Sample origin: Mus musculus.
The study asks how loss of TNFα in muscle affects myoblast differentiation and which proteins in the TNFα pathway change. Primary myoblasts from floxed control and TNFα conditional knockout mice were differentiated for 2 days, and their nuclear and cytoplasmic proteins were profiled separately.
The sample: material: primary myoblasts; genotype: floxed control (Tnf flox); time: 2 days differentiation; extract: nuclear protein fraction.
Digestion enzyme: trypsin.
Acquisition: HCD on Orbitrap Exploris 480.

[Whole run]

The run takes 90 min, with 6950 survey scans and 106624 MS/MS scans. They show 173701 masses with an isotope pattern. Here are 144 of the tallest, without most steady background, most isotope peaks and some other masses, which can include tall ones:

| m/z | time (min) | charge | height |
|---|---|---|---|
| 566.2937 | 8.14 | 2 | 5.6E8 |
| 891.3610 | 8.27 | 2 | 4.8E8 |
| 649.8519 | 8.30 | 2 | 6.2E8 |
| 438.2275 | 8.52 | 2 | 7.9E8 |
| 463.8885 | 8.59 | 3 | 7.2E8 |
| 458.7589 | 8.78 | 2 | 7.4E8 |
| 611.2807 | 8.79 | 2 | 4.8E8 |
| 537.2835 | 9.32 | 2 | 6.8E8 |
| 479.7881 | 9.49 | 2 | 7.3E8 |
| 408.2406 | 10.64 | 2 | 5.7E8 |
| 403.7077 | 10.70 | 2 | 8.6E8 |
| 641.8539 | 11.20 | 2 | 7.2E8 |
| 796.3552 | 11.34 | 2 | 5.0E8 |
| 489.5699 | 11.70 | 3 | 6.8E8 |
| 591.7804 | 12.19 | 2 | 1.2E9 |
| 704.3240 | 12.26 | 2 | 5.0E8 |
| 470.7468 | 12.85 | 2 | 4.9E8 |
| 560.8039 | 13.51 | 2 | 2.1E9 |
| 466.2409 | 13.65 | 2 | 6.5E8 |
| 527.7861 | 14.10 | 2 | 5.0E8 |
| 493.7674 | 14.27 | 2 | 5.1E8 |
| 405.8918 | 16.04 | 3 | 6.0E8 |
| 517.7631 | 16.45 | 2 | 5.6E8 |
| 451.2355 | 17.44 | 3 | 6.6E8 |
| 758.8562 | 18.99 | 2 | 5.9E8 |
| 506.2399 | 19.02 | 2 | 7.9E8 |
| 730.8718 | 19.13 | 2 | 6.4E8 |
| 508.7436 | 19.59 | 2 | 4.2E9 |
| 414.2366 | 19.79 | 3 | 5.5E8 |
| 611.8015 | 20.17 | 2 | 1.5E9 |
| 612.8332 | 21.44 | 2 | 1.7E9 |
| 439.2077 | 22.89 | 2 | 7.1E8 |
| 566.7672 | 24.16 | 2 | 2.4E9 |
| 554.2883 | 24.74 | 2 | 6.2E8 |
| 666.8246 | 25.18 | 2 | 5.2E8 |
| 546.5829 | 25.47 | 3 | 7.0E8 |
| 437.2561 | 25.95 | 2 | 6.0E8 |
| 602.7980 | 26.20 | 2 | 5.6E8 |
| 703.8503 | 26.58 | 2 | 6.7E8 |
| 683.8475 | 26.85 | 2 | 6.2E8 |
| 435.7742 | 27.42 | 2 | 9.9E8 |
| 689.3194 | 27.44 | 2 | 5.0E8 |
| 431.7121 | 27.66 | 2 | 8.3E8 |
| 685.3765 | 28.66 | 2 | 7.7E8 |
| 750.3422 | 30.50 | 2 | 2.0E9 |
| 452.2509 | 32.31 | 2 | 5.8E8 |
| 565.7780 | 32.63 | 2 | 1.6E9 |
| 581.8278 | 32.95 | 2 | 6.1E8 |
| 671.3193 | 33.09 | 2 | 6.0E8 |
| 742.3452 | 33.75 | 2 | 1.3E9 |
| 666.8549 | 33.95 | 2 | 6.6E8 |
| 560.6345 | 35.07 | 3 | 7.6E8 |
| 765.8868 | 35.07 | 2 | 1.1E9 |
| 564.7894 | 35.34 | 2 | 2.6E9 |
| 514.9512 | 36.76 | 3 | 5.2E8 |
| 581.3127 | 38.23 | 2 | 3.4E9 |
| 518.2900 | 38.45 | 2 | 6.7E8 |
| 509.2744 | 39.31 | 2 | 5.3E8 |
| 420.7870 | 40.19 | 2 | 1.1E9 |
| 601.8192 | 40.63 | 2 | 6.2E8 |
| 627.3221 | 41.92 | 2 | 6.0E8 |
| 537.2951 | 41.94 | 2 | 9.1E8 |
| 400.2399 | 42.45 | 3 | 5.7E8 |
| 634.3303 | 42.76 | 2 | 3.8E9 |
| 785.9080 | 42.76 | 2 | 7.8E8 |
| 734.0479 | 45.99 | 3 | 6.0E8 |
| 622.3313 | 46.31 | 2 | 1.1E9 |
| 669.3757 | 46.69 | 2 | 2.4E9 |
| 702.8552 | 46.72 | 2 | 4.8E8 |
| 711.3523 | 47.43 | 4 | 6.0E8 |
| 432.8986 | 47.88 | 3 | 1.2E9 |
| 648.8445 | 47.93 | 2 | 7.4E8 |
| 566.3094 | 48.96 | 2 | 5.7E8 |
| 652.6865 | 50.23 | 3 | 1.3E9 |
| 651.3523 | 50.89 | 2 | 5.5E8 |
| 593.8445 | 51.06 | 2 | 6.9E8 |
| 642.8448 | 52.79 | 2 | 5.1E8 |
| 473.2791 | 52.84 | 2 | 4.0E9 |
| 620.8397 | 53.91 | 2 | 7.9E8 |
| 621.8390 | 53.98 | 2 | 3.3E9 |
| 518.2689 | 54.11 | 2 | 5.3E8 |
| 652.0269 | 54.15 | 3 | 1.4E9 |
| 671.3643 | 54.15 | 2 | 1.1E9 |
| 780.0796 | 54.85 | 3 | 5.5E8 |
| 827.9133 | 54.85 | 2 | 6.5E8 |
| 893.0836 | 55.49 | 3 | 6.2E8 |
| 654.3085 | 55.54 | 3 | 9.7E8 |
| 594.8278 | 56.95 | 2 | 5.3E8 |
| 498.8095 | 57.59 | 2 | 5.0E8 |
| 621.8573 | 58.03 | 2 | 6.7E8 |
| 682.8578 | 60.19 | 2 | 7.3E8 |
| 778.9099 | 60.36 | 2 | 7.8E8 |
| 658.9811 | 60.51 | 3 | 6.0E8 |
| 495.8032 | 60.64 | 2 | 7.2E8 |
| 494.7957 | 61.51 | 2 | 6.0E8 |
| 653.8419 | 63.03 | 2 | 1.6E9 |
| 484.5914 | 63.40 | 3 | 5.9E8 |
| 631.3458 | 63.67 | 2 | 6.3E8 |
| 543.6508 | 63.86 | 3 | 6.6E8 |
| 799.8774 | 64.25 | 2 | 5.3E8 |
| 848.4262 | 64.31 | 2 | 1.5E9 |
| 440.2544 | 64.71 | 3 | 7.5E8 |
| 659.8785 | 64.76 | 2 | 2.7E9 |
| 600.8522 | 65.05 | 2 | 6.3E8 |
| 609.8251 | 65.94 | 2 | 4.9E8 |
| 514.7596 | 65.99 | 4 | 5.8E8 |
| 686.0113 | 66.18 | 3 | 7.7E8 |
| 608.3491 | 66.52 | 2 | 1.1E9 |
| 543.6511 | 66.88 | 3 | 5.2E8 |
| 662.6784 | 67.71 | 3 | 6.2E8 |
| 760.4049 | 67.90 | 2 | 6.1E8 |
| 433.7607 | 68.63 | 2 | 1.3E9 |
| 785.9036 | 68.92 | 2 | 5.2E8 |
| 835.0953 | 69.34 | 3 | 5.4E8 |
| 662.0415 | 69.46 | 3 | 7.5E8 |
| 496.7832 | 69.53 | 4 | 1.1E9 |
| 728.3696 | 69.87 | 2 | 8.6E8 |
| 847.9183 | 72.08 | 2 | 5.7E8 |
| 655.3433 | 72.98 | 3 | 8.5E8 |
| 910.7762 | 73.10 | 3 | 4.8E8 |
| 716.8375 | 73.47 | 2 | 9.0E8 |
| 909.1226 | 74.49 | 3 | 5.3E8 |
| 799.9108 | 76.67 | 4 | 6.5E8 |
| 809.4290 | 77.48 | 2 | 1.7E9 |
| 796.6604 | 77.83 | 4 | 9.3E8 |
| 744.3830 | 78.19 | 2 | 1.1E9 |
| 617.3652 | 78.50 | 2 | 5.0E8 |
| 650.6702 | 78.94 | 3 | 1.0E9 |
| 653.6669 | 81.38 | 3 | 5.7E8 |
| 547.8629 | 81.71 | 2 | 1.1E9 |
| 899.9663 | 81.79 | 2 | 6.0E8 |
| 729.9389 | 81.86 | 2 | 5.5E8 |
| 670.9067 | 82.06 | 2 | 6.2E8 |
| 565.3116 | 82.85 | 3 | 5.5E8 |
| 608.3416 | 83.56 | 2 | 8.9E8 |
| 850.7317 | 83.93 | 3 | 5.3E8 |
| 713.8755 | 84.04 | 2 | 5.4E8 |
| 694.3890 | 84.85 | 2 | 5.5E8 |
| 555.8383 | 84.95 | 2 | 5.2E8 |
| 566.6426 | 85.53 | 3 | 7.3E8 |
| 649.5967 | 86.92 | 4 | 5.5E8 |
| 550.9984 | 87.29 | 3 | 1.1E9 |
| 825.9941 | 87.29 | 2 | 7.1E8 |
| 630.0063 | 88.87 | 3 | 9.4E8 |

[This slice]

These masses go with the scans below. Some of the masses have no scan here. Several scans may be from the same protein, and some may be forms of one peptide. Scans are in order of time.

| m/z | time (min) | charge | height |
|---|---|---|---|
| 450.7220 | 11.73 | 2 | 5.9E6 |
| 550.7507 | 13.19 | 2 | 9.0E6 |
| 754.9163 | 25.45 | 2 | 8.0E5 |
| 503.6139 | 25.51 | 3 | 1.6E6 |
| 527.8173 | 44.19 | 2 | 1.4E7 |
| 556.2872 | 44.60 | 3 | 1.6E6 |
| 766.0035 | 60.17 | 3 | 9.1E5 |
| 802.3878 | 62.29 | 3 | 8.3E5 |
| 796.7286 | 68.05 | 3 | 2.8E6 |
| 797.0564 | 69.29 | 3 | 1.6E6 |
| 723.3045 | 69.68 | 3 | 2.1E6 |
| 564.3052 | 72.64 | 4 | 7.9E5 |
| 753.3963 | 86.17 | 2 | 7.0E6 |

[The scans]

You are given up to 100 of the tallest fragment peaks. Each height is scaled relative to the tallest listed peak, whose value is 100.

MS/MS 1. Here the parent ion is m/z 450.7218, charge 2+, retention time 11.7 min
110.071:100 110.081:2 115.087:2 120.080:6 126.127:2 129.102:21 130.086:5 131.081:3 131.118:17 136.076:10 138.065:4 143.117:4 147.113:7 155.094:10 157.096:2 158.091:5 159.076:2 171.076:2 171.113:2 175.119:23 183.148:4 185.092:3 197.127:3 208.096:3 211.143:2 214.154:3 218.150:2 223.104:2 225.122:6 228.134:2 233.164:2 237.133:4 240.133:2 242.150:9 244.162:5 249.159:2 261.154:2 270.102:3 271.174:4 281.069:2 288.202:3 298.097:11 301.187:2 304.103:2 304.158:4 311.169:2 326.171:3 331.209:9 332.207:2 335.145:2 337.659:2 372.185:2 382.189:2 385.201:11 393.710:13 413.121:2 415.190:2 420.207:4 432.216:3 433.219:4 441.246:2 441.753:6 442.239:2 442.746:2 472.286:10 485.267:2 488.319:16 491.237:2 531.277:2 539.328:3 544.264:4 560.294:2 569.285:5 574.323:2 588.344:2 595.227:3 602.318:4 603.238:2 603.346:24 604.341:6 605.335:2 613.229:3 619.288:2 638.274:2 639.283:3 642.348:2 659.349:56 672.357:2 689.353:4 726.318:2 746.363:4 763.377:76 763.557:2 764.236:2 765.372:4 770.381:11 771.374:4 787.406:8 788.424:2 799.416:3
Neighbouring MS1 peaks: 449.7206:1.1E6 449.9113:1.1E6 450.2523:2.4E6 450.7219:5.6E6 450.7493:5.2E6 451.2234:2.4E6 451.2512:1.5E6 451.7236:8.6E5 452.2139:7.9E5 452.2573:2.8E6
Peak annotations:
y1 175.12
y2 288.20
y4 488.32
y5 603.35
y6 763.38
y6++ 382.19
b2 298.10
b3 413.12
b6 726.32
y1-NH3 158.09
y2-NH3 271.17
b5-H2O 595.23
a2 270.10
imm. H 110.07
ID: HC[Carbamidomethyl]DSILR (0.95)

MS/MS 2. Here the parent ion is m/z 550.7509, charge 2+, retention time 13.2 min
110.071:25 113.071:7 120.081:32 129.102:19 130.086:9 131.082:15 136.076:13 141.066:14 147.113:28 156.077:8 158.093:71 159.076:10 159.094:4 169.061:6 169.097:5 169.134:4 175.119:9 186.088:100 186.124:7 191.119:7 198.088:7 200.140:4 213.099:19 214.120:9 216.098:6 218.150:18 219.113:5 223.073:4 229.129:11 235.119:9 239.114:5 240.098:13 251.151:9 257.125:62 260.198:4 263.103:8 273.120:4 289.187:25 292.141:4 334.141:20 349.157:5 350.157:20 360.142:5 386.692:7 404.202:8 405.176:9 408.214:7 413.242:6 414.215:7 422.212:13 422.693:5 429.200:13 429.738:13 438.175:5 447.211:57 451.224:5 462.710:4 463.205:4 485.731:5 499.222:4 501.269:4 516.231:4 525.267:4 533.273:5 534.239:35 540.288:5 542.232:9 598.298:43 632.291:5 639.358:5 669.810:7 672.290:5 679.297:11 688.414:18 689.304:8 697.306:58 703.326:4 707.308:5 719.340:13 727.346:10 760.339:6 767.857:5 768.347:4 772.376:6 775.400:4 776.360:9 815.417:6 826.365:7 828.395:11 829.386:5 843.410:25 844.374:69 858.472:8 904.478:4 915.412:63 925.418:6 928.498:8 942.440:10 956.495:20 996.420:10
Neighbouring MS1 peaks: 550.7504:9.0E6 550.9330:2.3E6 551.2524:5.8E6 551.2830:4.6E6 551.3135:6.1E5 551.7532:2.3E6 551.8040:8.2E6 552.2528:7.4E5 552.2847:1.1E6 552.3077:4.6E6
Peak annotations:
y1 156.08
y2 213.10
y3 350.16
y4 447.21
y5 534.24
y6 697.31
y6++ 349.16
y7 844.37
y7++ 422.69
y8 915.41
b2 186.09
b3 257.13
y4-H2O 429.20
y5-H2O 516.23
y6-H2O 679.30
y7-H2O 826.37
b2-NH3 169.06
b3-H2O 239.11
b3-NH3 240.10
a2 158.09
a3 229.13
precursor-NH3++ 542.23
int. AF-CO 191.12
int. AF 219.11
int. PH 235.12
int. PHG 292.14
imm. H 110.07
imm. F 120.08
imm. Y 136.08
a2 13C 159.09
ID: NAAFYSPHGH (0.99)

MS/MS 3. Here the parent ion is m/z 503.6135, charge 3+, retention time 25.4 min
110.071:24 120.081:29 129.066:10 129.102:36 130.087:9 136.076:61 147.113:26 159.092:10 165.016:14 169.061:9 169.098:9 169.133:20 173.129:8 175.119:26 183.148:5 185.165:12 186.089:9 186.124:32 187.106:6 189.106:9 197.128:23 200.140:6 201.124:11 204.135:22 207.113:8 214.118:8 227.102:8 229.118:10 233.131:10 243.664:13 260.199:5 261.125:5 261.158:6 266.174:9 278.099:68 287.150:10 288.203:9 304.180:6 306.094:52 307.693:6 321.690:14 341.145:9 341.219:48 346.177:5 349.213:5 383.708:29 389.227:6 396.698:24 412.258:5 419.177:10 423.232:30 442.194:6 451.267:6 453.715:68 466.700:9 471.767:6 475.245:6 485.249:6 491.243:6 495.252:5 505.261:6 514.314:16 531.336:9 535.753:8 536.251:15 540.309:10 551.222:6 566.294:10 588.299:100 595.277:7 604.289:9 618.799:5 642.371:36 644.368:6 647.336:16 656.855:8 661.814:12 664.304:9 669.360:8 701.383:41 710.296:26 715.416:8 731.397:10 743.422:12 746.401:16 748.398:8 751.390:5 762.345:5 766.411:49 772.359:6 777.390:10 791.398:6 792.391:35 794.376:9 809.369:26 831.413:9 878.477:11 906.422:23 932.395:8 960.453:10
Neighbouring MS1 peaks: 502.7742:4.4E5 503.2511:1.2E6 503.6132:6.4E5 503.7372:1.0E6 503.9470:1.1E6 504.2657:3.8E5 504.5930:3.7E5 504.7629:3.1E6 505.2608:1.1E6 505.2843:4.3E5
Peak annotations:
y1 147.11
y3 341.22
y4 412.26
y5 540.31
y6 669.36
y7 766.41
y7++ 383.71
b2 304.18
b4 514.31
b5 642.37
b5++ 321.69
b6 743.42
y1-H2O 129.10
y1-NH3 130.09
y7-H2O 748.40
b2-NH3 287.15
imm. F 120.08
ID: FRPLQTPEQAPPK (0.99)
Looks chimeric with: VPVDEFDGK/2 at m/z 503.25, with b2 197.13, y2 204.14, y5 595.28, y6 710.30, y7 809.37, y8 906.42

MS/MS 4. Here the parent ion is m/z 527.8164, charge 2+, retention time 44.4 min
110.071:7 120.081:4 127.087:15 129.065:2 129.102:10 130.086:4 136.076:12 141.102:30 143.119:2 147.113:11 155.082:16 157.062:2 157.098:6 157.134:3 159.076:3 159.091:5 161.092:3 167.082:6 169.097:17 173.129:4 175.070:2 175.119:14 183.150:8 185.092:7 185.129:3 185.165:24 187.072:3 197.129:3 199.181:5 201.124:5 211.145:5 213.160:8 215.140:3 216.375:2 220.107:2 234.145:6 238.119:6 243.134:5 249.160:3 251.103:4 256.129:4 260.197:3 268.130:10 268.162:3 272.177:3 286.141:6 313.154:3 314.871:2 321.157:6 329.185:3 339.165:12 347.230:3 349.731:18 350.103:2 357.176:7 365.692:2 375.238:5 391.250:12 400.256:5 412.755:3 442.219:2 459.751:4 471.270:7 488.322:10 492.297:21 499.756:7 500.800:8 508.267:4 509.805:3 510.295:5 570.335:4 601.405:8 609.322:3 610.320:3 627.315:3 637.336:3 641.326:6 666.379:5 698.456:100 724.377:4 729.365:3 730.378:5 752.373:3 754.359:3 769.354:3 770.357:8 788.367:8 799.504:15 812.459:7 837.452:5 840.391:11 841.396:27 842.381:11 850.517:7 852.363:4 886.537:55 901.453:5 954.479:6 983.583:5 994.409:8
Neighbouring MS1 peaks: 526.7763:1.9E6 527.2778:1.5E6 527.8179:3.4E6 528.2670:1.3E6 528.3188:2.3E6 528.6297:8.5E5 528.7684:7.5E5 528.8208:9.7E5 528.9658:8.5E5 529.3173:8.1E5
Peak annotations:
y1 175.12
y3 375.24
y4 488.32
y5 601.41
y6 698.46
y6++ 349.73
y7 799.50
y7++ 400.26
y8 886.54
y9 983.58
y9++ 492.30
b2 169.10
b3 256.13
b4 357.18
y7-H2O++ 391.25
b3-H2O 238.12
b4-H2O 339.17
a2 141.10
a4 329.19
int. PS-CO 157.10
int. PS-H2O 167.08
int. TV-CO 173.13
int. PL-CO 183.15
int. PS 185.09
int. LT-H2O 197.13
int. TV 201.12
int. PL 211.15
int. LT 215.14
int. PST-H2O 268.13
int. PST 286.14
ID: APSTPLLTVR (0.99)
Looks chimeric with: VIAC[Carbamidomethyl]FDSLK/2 at m/z 526.78, with y1 147.11, b2 213.16, y2 260.20, y3 347.23, y5 609.32, y6 769.35, y7 840.39

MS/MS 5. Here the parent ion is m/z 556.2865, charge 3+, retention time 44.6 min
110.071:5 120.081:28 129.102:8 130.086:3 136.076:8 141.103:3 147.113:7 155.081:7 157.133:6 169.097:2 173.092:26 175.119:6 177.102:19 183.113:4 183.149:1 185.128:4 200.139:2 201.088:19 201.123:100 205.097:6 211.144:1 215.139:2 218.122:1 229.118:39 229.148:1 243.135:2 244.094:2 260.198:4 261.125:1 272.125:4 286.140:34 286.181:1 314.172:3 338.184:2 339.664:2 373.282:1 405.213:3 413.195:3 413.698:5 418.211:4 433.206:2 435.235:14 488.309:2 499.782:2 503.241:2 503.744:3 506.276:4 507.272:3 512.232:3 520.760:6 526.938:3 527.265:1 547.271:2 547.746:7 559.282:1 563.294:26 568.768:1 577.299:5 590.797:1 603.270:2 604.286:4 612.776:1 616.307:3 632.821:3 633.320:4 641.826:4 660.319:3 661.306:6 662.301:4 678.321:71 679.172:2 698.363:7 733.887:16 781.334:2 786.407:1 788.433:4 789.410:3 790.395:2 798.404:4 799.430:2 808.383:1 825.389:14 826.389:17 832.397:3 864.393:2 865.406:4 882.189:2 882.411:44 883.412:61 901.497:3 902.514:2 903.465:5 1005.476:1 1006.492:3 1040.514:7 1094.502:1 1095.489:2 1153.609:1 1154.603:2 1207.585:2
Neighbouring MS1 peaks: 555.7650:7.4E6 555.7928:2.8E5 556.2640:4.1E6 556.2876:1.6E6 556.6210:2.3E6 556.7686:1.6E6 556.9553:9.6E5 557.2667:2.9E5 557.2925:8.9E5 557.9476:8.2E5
Peak annotations:
y1 147.11
y2 260.20
y3 373.28
y4 488.31
y6 788.43
y7 903.47
y8 1040.51
y8++ 520.76
y9 1153.61
y9++ 577.30
y10++ 641.83
y11++ 698.36
y12++ 733.89
y13++ 798.40
b2 201.09
b3 272.13
y1-H2O 129.10
y1-NH3 130.09
y10-H2O++ 632.82
y10-NH3++ 633.32
y13-H2O++ 789.41
a2 173.09
imm. H 110.07
imm. Y 136.08
y9 13C 1154.60
ID: AEALELHDYHDIIK (0.99)

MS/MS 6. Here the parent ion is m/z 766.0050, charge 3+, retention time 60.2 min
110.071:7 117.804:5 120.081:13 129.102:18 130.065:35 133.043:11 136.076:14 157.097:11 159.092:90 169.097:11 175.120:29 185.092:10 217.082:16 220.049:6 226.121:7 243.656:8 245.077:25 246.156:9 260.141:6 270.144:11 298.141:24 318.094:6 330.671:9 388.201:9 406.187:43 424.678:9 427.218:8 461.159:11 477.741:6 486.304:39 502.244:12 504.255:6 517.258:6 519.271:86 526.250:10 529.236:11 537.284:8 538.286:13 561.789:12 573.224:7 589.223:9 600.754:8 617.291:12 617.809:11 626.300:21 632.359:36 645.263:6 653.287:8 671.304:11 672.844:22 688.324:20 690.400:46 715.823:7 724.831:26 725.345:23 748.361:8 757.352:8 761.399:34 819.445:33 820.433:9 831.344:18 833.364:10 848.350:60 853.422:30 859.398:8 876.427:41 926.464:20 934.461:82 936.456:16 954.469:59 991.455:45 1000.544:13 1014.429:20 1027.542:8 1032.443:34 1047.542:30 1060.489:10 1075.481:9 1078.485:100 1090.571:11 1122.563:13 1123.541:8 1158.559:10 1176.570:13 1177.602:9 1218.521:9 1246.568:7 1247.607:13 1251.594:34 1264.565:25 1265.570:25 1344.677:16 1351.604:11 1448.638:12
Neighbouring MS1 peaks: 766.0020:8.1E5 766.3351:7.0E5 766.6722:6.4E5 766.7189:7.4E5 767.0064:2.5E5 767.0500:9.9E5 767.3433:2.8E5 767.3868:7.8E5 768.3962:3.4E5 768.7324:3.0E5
Peak annotations:
y1 175.12
y2 246.16
y3 406.19
y4 519.27
y5 632.36
y6 761.40
y7 876.43
y8 991.46
y9 1078.49
y10 1264.57
y11 1351.60
y12 1448.64
y12++ 724.83
b2 260.14
b3 388.20
b4 502.24
b5 688.32
b6 848.35
b6++ 424.68
b8 1032.44
b9 1218.52
b10++ 653.29
y7-NH3 859.40
y10-H2O 1246.57
y12-H2O++ 715.82
b5-NH3 671.30
b8-H2O 1014.43
b9-H2O++ 600.75
int. PS-CO 157.10
int. PS 185.09
int. DE-CO 217.08
int. DE 245.08
int. SDD 318.09
int. NWC[Carbamidomethyl] 461.16
int. QNWC[Carbamidomethyl] 589.22
imm. C(cam) 133.04
imm. W 159.09
y10 13C 1265.57
ID: KMQNWC[Carbamidomethyl]PSWSDDEIIC[Carbamidomethyl]AR (0.99)

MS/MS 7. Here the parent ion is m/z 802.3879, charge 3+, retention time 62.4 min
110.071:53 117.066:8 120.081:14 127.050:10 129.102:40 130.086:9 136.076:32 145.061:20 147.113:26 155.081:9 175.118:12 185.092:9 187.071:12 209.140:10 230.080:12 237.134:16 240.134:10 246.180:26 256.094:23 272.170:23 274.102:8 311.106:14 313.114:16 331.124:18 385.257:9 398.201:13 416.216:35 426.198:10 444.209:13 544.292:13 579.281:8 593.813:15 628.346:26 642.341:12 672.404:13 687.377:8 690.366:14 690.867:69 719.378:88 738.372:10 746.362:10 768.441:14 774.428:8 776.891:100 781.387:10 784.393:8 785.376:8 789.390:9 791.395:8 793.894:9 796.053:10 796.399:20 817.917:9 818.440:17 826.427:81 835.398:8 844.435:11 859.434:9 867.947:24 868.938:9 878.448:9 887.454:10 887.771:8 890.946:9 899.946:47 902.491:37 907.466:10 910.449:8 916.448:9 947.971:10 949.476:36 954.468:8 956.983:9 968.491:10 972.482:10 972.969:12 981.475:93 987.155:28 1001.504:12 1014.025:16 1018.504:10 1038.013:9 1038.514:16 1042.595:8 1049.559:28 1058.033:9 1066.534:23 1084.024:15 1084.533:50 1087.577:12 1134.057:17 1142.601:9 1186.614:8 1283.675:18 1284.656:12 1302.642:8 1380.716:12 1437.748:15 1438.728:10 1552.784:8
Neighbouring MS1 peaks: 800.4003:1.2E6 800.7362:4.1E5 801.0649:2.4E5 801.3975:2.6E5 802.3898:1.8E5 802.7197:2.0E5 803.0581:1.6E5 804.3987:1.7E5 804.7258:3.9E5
Peak annotations:
y1 175.12
y2 272.17
y3 385.26
y6 672.40
y8 902.49
y9 1049.56
y10 1186.61
y10++ 593.81
y11 1283.68
y11++ 642.34
y12 1380.72
y12++ 690.87
y13 1437.75
y13++ 719.38
y14 1552.78
y14++ 776.89
y15++ 826.43
y16++ 899.95
y17++ 981.48
y18++ 1038.01
y19++ 1066.53
b2 145.06
b3 274.10
b4 331.12
b5 444.21
y15-NH3++ 817.92
y16-CH4SO++ 867.95
y16-H2O++ 890.95
y17-CH4SO++ 949.48
y17-H2O++ 972.48
y17-NH3++ 972.97
y19-NH3++ 1058.03
b2-H2O 127.05
b3-H2O 256.09
b4-H2O 313.11
b5-H2O 426.20
a2 117.07
a5 416.22
int. GP 155.08
int. EG 187.07
int. YM[Oxidation] 311.11
imm. H 110.07
imm. F 120.08
imm. Y 136.08
y18++ 13C 1038.51
ID: GSEGLYM[Oxidation]VN[Deamidated]GPPHFTESTVLPR (0.99)

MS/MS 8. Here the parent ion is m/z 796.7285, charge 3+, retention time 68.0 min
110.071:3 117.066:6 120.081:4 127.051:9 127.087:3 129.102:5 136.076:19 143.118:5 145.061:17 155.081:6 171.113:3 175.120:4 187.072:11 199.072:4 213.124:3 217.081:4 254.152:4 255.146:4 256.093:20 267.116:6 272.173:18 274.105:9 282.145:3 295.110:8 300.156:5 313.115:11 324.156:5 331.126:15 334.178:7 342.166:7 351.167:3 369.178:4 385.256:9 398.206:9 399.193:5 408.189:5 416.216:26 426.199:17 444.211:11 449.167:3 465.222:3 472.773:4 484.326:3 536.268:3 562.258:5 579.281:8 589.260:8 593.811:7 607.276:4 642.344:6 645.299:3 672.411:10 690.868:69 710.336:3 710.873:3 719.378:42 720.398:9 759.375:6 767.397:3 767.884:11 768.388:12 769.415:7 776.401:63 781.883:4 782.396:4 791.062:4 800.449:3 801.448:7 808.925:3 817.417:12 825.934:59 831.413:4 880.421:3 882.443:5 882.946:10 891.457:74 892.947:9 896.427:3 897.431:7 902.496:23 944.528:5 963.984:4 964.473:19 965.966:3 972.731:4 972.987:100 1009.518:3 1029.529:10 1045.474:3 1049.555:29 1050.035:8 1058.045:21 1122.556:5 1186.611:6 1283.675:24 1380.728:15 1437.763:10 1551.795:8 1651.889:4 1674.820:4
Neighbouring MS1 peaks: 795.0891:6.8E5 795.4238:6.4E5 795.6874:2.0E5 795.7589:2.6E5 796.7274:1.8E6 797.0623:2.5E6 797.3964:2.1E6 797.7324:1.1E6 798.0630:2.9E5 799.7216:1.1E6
Relative to scan 7, the neutral mass is about 16.98 Da lighter. The peaks in common include that scan's y10, y10++, y11, y11++, y12, y12++, y13 and y13++. Moved by the same mass, divided by the ion's charge: that scan's y16++ to 891.46, y17++ to 972.99, y18++ to 1029.53, y19++ to 1058.05.
Peak annotations:
y1 175.12
y2 272.17
y3 385.26
y4 484.33
y6 672.41
y7 801.45
y8 902.50
y9 1049.56
y10 1186.61
y10++ 593.81
y11 1283.68
y11++ 642.34
y12 1380.73
y12++ 690.87
y13 1437.76
y13++ 719.38
y14 1551.80
y14++ 776.40
y15++ 825.93
y16++ 891.46
y17++ 972.99
y18++ 1029.53
y19++ 1058.05
y20++ 1122.56
b2 145.06
b3 274.11
b4 331.13
b5 444.21
b6 607.28
y2-NH3 255.15
y13-NH3++ 710.87
y14-H2O++ 767.40
y14-NH3++ 767.88
y15-NH3++ 817.42
y16-H2O++ 882.44
y16-NH3++ 882.95
y17-H2O++ 963.98
y17-NH3++ 964.47
b2-H2O 127.05
b3-H2O 256.09
b4-H2O 313.12
b5-H2O 426.20
b6-H2O 589.26
a2 117.07
a5 416.22
a6 579.28
precursor-NH3+++ 791.06
int. GP-CO 127.09
int. GL-CO 143.12
int. GP 155.08
int. GL 171.11
int. EG 187.07
int. SE-H2O 199.07
int. SE 217.08
int. YM-CO 267.12
int. EGL-H2O 282.15
int. YM 295.11
int. EGL 300.16
int. GLY 334.18
imm. H 110.07
imm. F 120.08
imm. Y 136.08
y14-NH3++ 13C 768.39
ID: GSEGLYMVNGPPHFTESTVLPR (0.99)

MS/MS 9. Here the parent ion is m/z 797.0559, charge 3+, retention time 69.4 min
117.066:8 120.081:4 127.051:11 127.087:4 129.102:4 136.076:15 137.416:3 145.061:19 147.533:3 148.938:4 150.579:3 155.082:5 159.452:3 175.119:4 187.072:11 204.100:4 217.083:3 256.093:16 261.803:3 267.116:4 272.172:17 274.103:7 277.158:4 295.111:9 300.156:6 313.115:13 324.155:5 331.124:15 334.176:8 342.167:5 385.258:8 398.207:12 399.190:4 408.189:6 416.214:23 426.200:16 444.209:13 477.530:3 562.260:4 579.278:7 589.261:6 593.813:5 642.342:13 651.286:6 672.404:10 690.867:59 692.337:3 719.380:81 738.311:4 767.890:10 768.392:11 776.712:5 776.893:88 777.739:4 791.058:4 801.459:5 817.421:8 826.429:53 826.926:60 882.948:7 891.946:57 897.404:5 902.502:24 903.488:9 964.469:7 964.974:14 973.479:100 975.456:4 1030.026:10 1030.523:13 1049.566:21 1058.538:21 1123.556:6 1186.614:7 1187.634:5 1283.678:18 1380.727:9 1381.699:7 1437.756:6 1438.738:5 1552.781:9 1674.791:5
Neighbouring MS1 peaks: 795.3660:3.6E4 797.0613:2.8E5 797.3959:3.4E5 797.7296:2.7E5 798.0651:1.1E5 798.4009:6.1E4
Relative to scan 8, this peptide measures about 0.98 Da heavier. Recurring here: scan 8's y10, y10++, y11, y11++, y12, y12++, y13 and y13++. Moved by the same mass, divided by the ion's charge: that scan's y14 to 1552.78, y14++ to 776.89, y15++ to 826.43, y16++ to 891.95, y17++ to 973.48.
Peak annotations:
y1 175.12
y2 272.17
y3 385.26
y6 672.40
y8 902.50
y9 1049.57
y10 1186.61
y10++ 593.81
y11 1283.68
y11++ 642.34
y12 1380.73
y12++ 690.87
y13 1437.76
y13++ 719.38
y14 1552.78
y14++ 776.89
y15++ 826.43
y16++ 891.95
y17++ 973.48
y18++ 1030.03
y19++ 1058.54
b2 145.06
b3 274.10
b4 331.12
b5 444.21
b7 738.31
y14-H2O++ 767.89
y15-H2O++ 817.42
y16-H2O++ 882.95
y17-H2O++ 964.47
y17-NH3++ 964.97
b2-H2O 127.05
b3-H2O 256.09
b4-H2O 313.12
b5-H2O 426.20
b6-H2O 589.26
a2 117.07
a5 416.21
precursor-H2O+++ 791.06
int. GP-CO 127.09
int. GP 155.08
int. EG 187.07
int. SE 217.08
int. YM-CO 267.12
int. YM 295.11
int. EGL 300.16
int. GLY 334.18
imm. F 120.08
imm. Y 136.08
y14-H2O++ 13C 768.39
y15++ 13C 826.93
y18++ 13C 1030.52
ID: GSEGLYMVN[Deamidated]GPPHFTESTVLPR (0.99)

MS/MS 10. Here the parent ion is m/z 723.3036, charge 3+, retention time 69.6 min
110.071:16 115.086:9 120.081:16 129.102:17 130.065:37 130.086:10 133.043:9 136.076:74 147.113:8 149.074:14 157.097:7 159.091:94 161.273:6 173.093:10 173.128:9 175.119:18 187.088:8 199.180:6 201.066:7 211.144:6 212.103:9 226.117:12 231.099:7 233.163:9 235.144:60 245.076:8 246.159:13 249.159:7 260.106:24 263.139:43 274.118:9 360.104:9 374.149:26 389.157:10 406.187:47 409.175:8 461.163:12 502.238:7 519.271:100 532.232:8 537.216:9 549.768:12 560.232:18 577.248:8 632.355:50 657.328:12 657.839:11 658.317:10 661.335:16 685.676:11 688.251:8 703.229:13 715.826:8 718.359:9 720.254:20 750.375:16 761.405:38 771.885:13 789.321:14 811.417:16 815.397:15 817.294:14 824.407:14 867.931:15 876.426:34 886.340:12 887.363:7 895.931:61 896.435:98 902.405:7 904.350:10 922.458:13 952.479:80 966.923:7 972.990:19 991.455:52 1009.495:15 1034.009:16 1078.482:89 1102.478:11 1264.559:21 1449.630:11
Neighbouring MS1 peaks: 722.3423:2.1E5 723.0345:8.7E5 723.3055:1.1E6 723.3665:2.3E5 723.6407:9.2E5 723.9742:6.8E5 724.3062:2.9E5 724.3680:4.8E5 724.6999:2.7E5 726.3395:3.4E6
Compared with scan 6, the neutral mass is about 128.10 Da lighter. Recurring here: scan 6's y3, y4, y5, y6, y7, y8, y9 and y10. Moved by the same mass: scan 6's b4 to 374.15 (b3 here), b5 to 560.23 (b4 here), b6 to 720.25 (b5 here), b8 to 904.35 (b7 here).
Peak annotations:
y1 175.12
y2 246.16
y3 406.19
y4 519.27
y5 632.36
y6 761.41
y7 876.43
y8 991.46
y9 1078.48
y10 1264.56
b2 260.11
b3 374.15
b4 560.23
b5 720.25
b7 904.35
y3-NH3 389.16
y4-NH3 502.24
y12-H2O++ 715.83
b5-NH3 703.23
b7-H2O 886.34
a4 532.23
int. DE 245.08
int. SW 274.12
int. DDE 360.10
int. NWC[Carbamidomethyl] 461.16
imm. C(cam) 133.04
imm. W 159.09
ID: MQNWC[Carbamidomethyl]PSWSDDEIIC[Carbamidomethyl]AR (0.99)

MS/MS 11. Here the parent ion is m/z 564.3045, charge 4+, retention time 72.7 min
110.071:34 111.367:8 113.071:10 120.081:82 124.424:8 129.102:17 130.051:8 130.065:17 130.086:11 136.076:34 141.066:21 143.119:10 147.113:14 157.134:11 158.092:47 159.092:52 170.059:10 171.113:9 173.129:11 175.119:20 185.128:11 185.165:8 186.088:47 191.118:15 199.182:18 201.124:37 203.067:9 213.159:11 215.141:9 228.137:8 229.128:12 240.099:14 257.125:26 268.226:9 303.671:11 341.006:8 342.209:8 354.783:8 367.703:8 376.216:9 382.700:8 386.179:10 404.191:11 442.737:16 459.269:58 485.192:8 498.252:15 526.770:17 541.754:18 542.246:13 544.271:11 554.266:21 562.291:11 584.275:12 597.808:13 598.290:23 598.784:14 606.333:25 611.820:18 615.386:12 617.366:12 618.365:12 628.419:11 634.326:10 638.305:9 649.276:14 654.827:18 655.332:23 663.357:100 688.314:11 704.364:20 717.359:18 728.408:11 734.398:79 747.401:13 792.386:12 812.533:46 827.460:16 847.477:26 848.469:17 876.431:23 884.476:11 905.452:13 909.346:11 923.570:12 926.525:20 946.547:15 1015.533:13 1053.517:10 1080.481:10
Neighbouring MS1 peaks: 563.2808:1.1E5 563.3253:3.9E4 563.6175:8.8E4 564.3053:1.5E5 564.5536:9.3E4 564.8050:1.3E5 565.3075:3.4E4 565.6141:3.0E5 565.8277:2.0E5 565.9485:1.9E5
Peak annotations:
y1 175.12
y4 459.27
y5 606.33
y5++ 303.67
y6 663.36
y7 734.40
y7++ 367.70
y8 847.48
y9 946.55
b2 186.09
b3 257.13
b4 404.19
b11++ 598.29
b12++ 654.83
b13++ 704.36
y7-NH3 717.36
b3-NH3 240.10
b4-H2O 386.18
a2 158.09
a3 229.13
int. LA-CO 157.13
int. LA 185.13
int. LV-CO 185.17
int. LV 213.16
int. NL 228.14
imm. H 110.07
imm. F 120.08
imm. Y 136.08
b12++ 13C 655.33
ID: NAAFYSPHGHILVLAGFGNLR (0.99)

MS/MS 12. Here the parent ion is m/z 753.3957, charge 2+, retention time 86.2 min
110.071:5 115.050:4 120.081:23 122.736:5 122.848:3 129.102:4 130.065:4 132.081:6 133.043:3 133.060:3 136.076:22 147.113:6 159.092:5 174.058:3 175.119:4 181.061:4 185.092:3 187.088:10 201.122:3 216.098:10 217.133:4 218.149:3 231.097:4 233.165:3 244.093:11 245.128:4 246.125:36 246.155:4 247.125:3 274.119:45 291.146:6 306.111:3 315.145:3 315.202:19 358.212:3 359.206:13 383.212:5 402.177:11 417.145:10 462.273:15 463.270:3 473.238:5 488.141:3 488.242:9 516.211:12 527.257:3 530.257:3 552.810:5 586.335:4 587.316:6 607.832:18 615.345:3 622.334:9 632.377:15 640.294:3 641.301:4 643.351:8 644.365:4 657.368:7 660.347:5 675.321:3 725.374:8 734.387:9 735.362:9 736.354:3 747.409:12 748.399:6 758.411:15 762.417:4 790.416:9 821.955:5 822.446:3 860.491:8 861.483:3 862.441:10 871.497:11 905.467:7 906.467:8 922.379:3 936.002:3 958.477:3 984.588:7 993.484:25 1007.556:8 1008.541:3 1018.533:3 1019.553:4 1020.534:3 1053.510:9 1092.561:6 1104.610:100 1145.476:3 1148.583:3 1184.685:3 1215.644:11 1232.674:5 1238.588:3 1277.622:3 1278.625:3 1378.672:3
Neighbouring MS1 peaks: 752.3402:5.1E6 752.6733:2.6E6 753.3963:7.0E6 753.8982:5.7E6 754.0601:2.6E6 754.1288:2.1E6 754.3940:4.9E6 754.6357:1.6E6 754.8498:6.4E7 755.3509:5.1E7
Peak annotations:
y1 147.11
y2 218.15
y3 315.20
y4 462.27
y6 632.38
y7 747.41
y8 860.49
y9 1007.56
y10 1104.61
y10++ 552.81
y11 1232.67
b2 274.12
b3 402.18
y1-H2O 129.10
y2-NH3 201.12
y6-NH3 615.35
y11-NH3 1215.64
y11-H2O++ 607.83
a2 246.13
int. PF-CO 217.13
int. PF 245.13
int. WQ 315.15
int. PFL 358.21
int. PFLD 473.24
imm. F 120.08
imm. W 159.09
ID: SWQPFLDGIFPAK (0.99)

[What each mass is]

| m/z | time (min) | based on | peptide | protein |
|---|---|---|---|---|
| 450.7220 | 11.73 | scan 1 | HC[Carbamidomethyl]DSILR | Brd3 |
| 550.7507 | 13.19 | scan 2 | NAAFYSPHGH | Eif2a |
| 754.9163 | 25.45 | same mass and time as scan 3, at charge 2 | FRPLQTPEQAPPK | Rrp8 |
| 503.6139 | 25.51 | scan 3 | FRPLQTPEQAPPK | Rrp8 |
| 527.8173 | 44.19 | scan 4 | APSTPLLTVR | Eif2a |
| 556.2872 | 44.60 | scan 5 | AEALELHDYHDIIK | Brd3 |
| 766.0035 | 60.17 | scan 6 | KMQNWC[Carbamidomethyl]PSWSDDEIIC[Carbamidomethyl]AR | Eif2a |
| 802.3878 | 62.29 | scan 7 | GSEGLYM[Oxidation]VN[Deamidated]GPPHFTESTVLPR | Eif2a |
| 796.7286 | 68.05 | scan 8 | GSEGLYMVNGPPHFTESTVLPR | Eif2a |
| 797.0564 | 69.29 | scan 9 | GSEGLYMVN[Deamidated]GPPHFTESTVLPR | Eif2a |
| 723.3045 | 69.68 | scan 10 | MQNWC[Carbamidomethyl]PSWSDDEIIC[Carbamidomethyl]AR | Eif2a |
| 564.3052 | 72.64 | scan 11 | NAAFYSPHGHILVLAGFGNLR | Eif2a |
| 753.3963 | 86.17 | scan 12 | SWQPFLDGIFPAK | Eif2a |

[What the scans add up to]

- Scans 1 and 5: 2 peptides of Bromodomain-containing protein 3 (Brd3, Q8K2F0). These scans cover residues 313-319 and 339-352 of its 726 residues.
- Scans 2, 4, 6, 7, 8, 9, 10, 11 and 12: 7 peptides of Eukaryotic translation initiation factor 2A (Eif2a, Q8BJW6). These scans cover residues 2-33, 127-144, 318-338 and 412-424 of its 581 residues.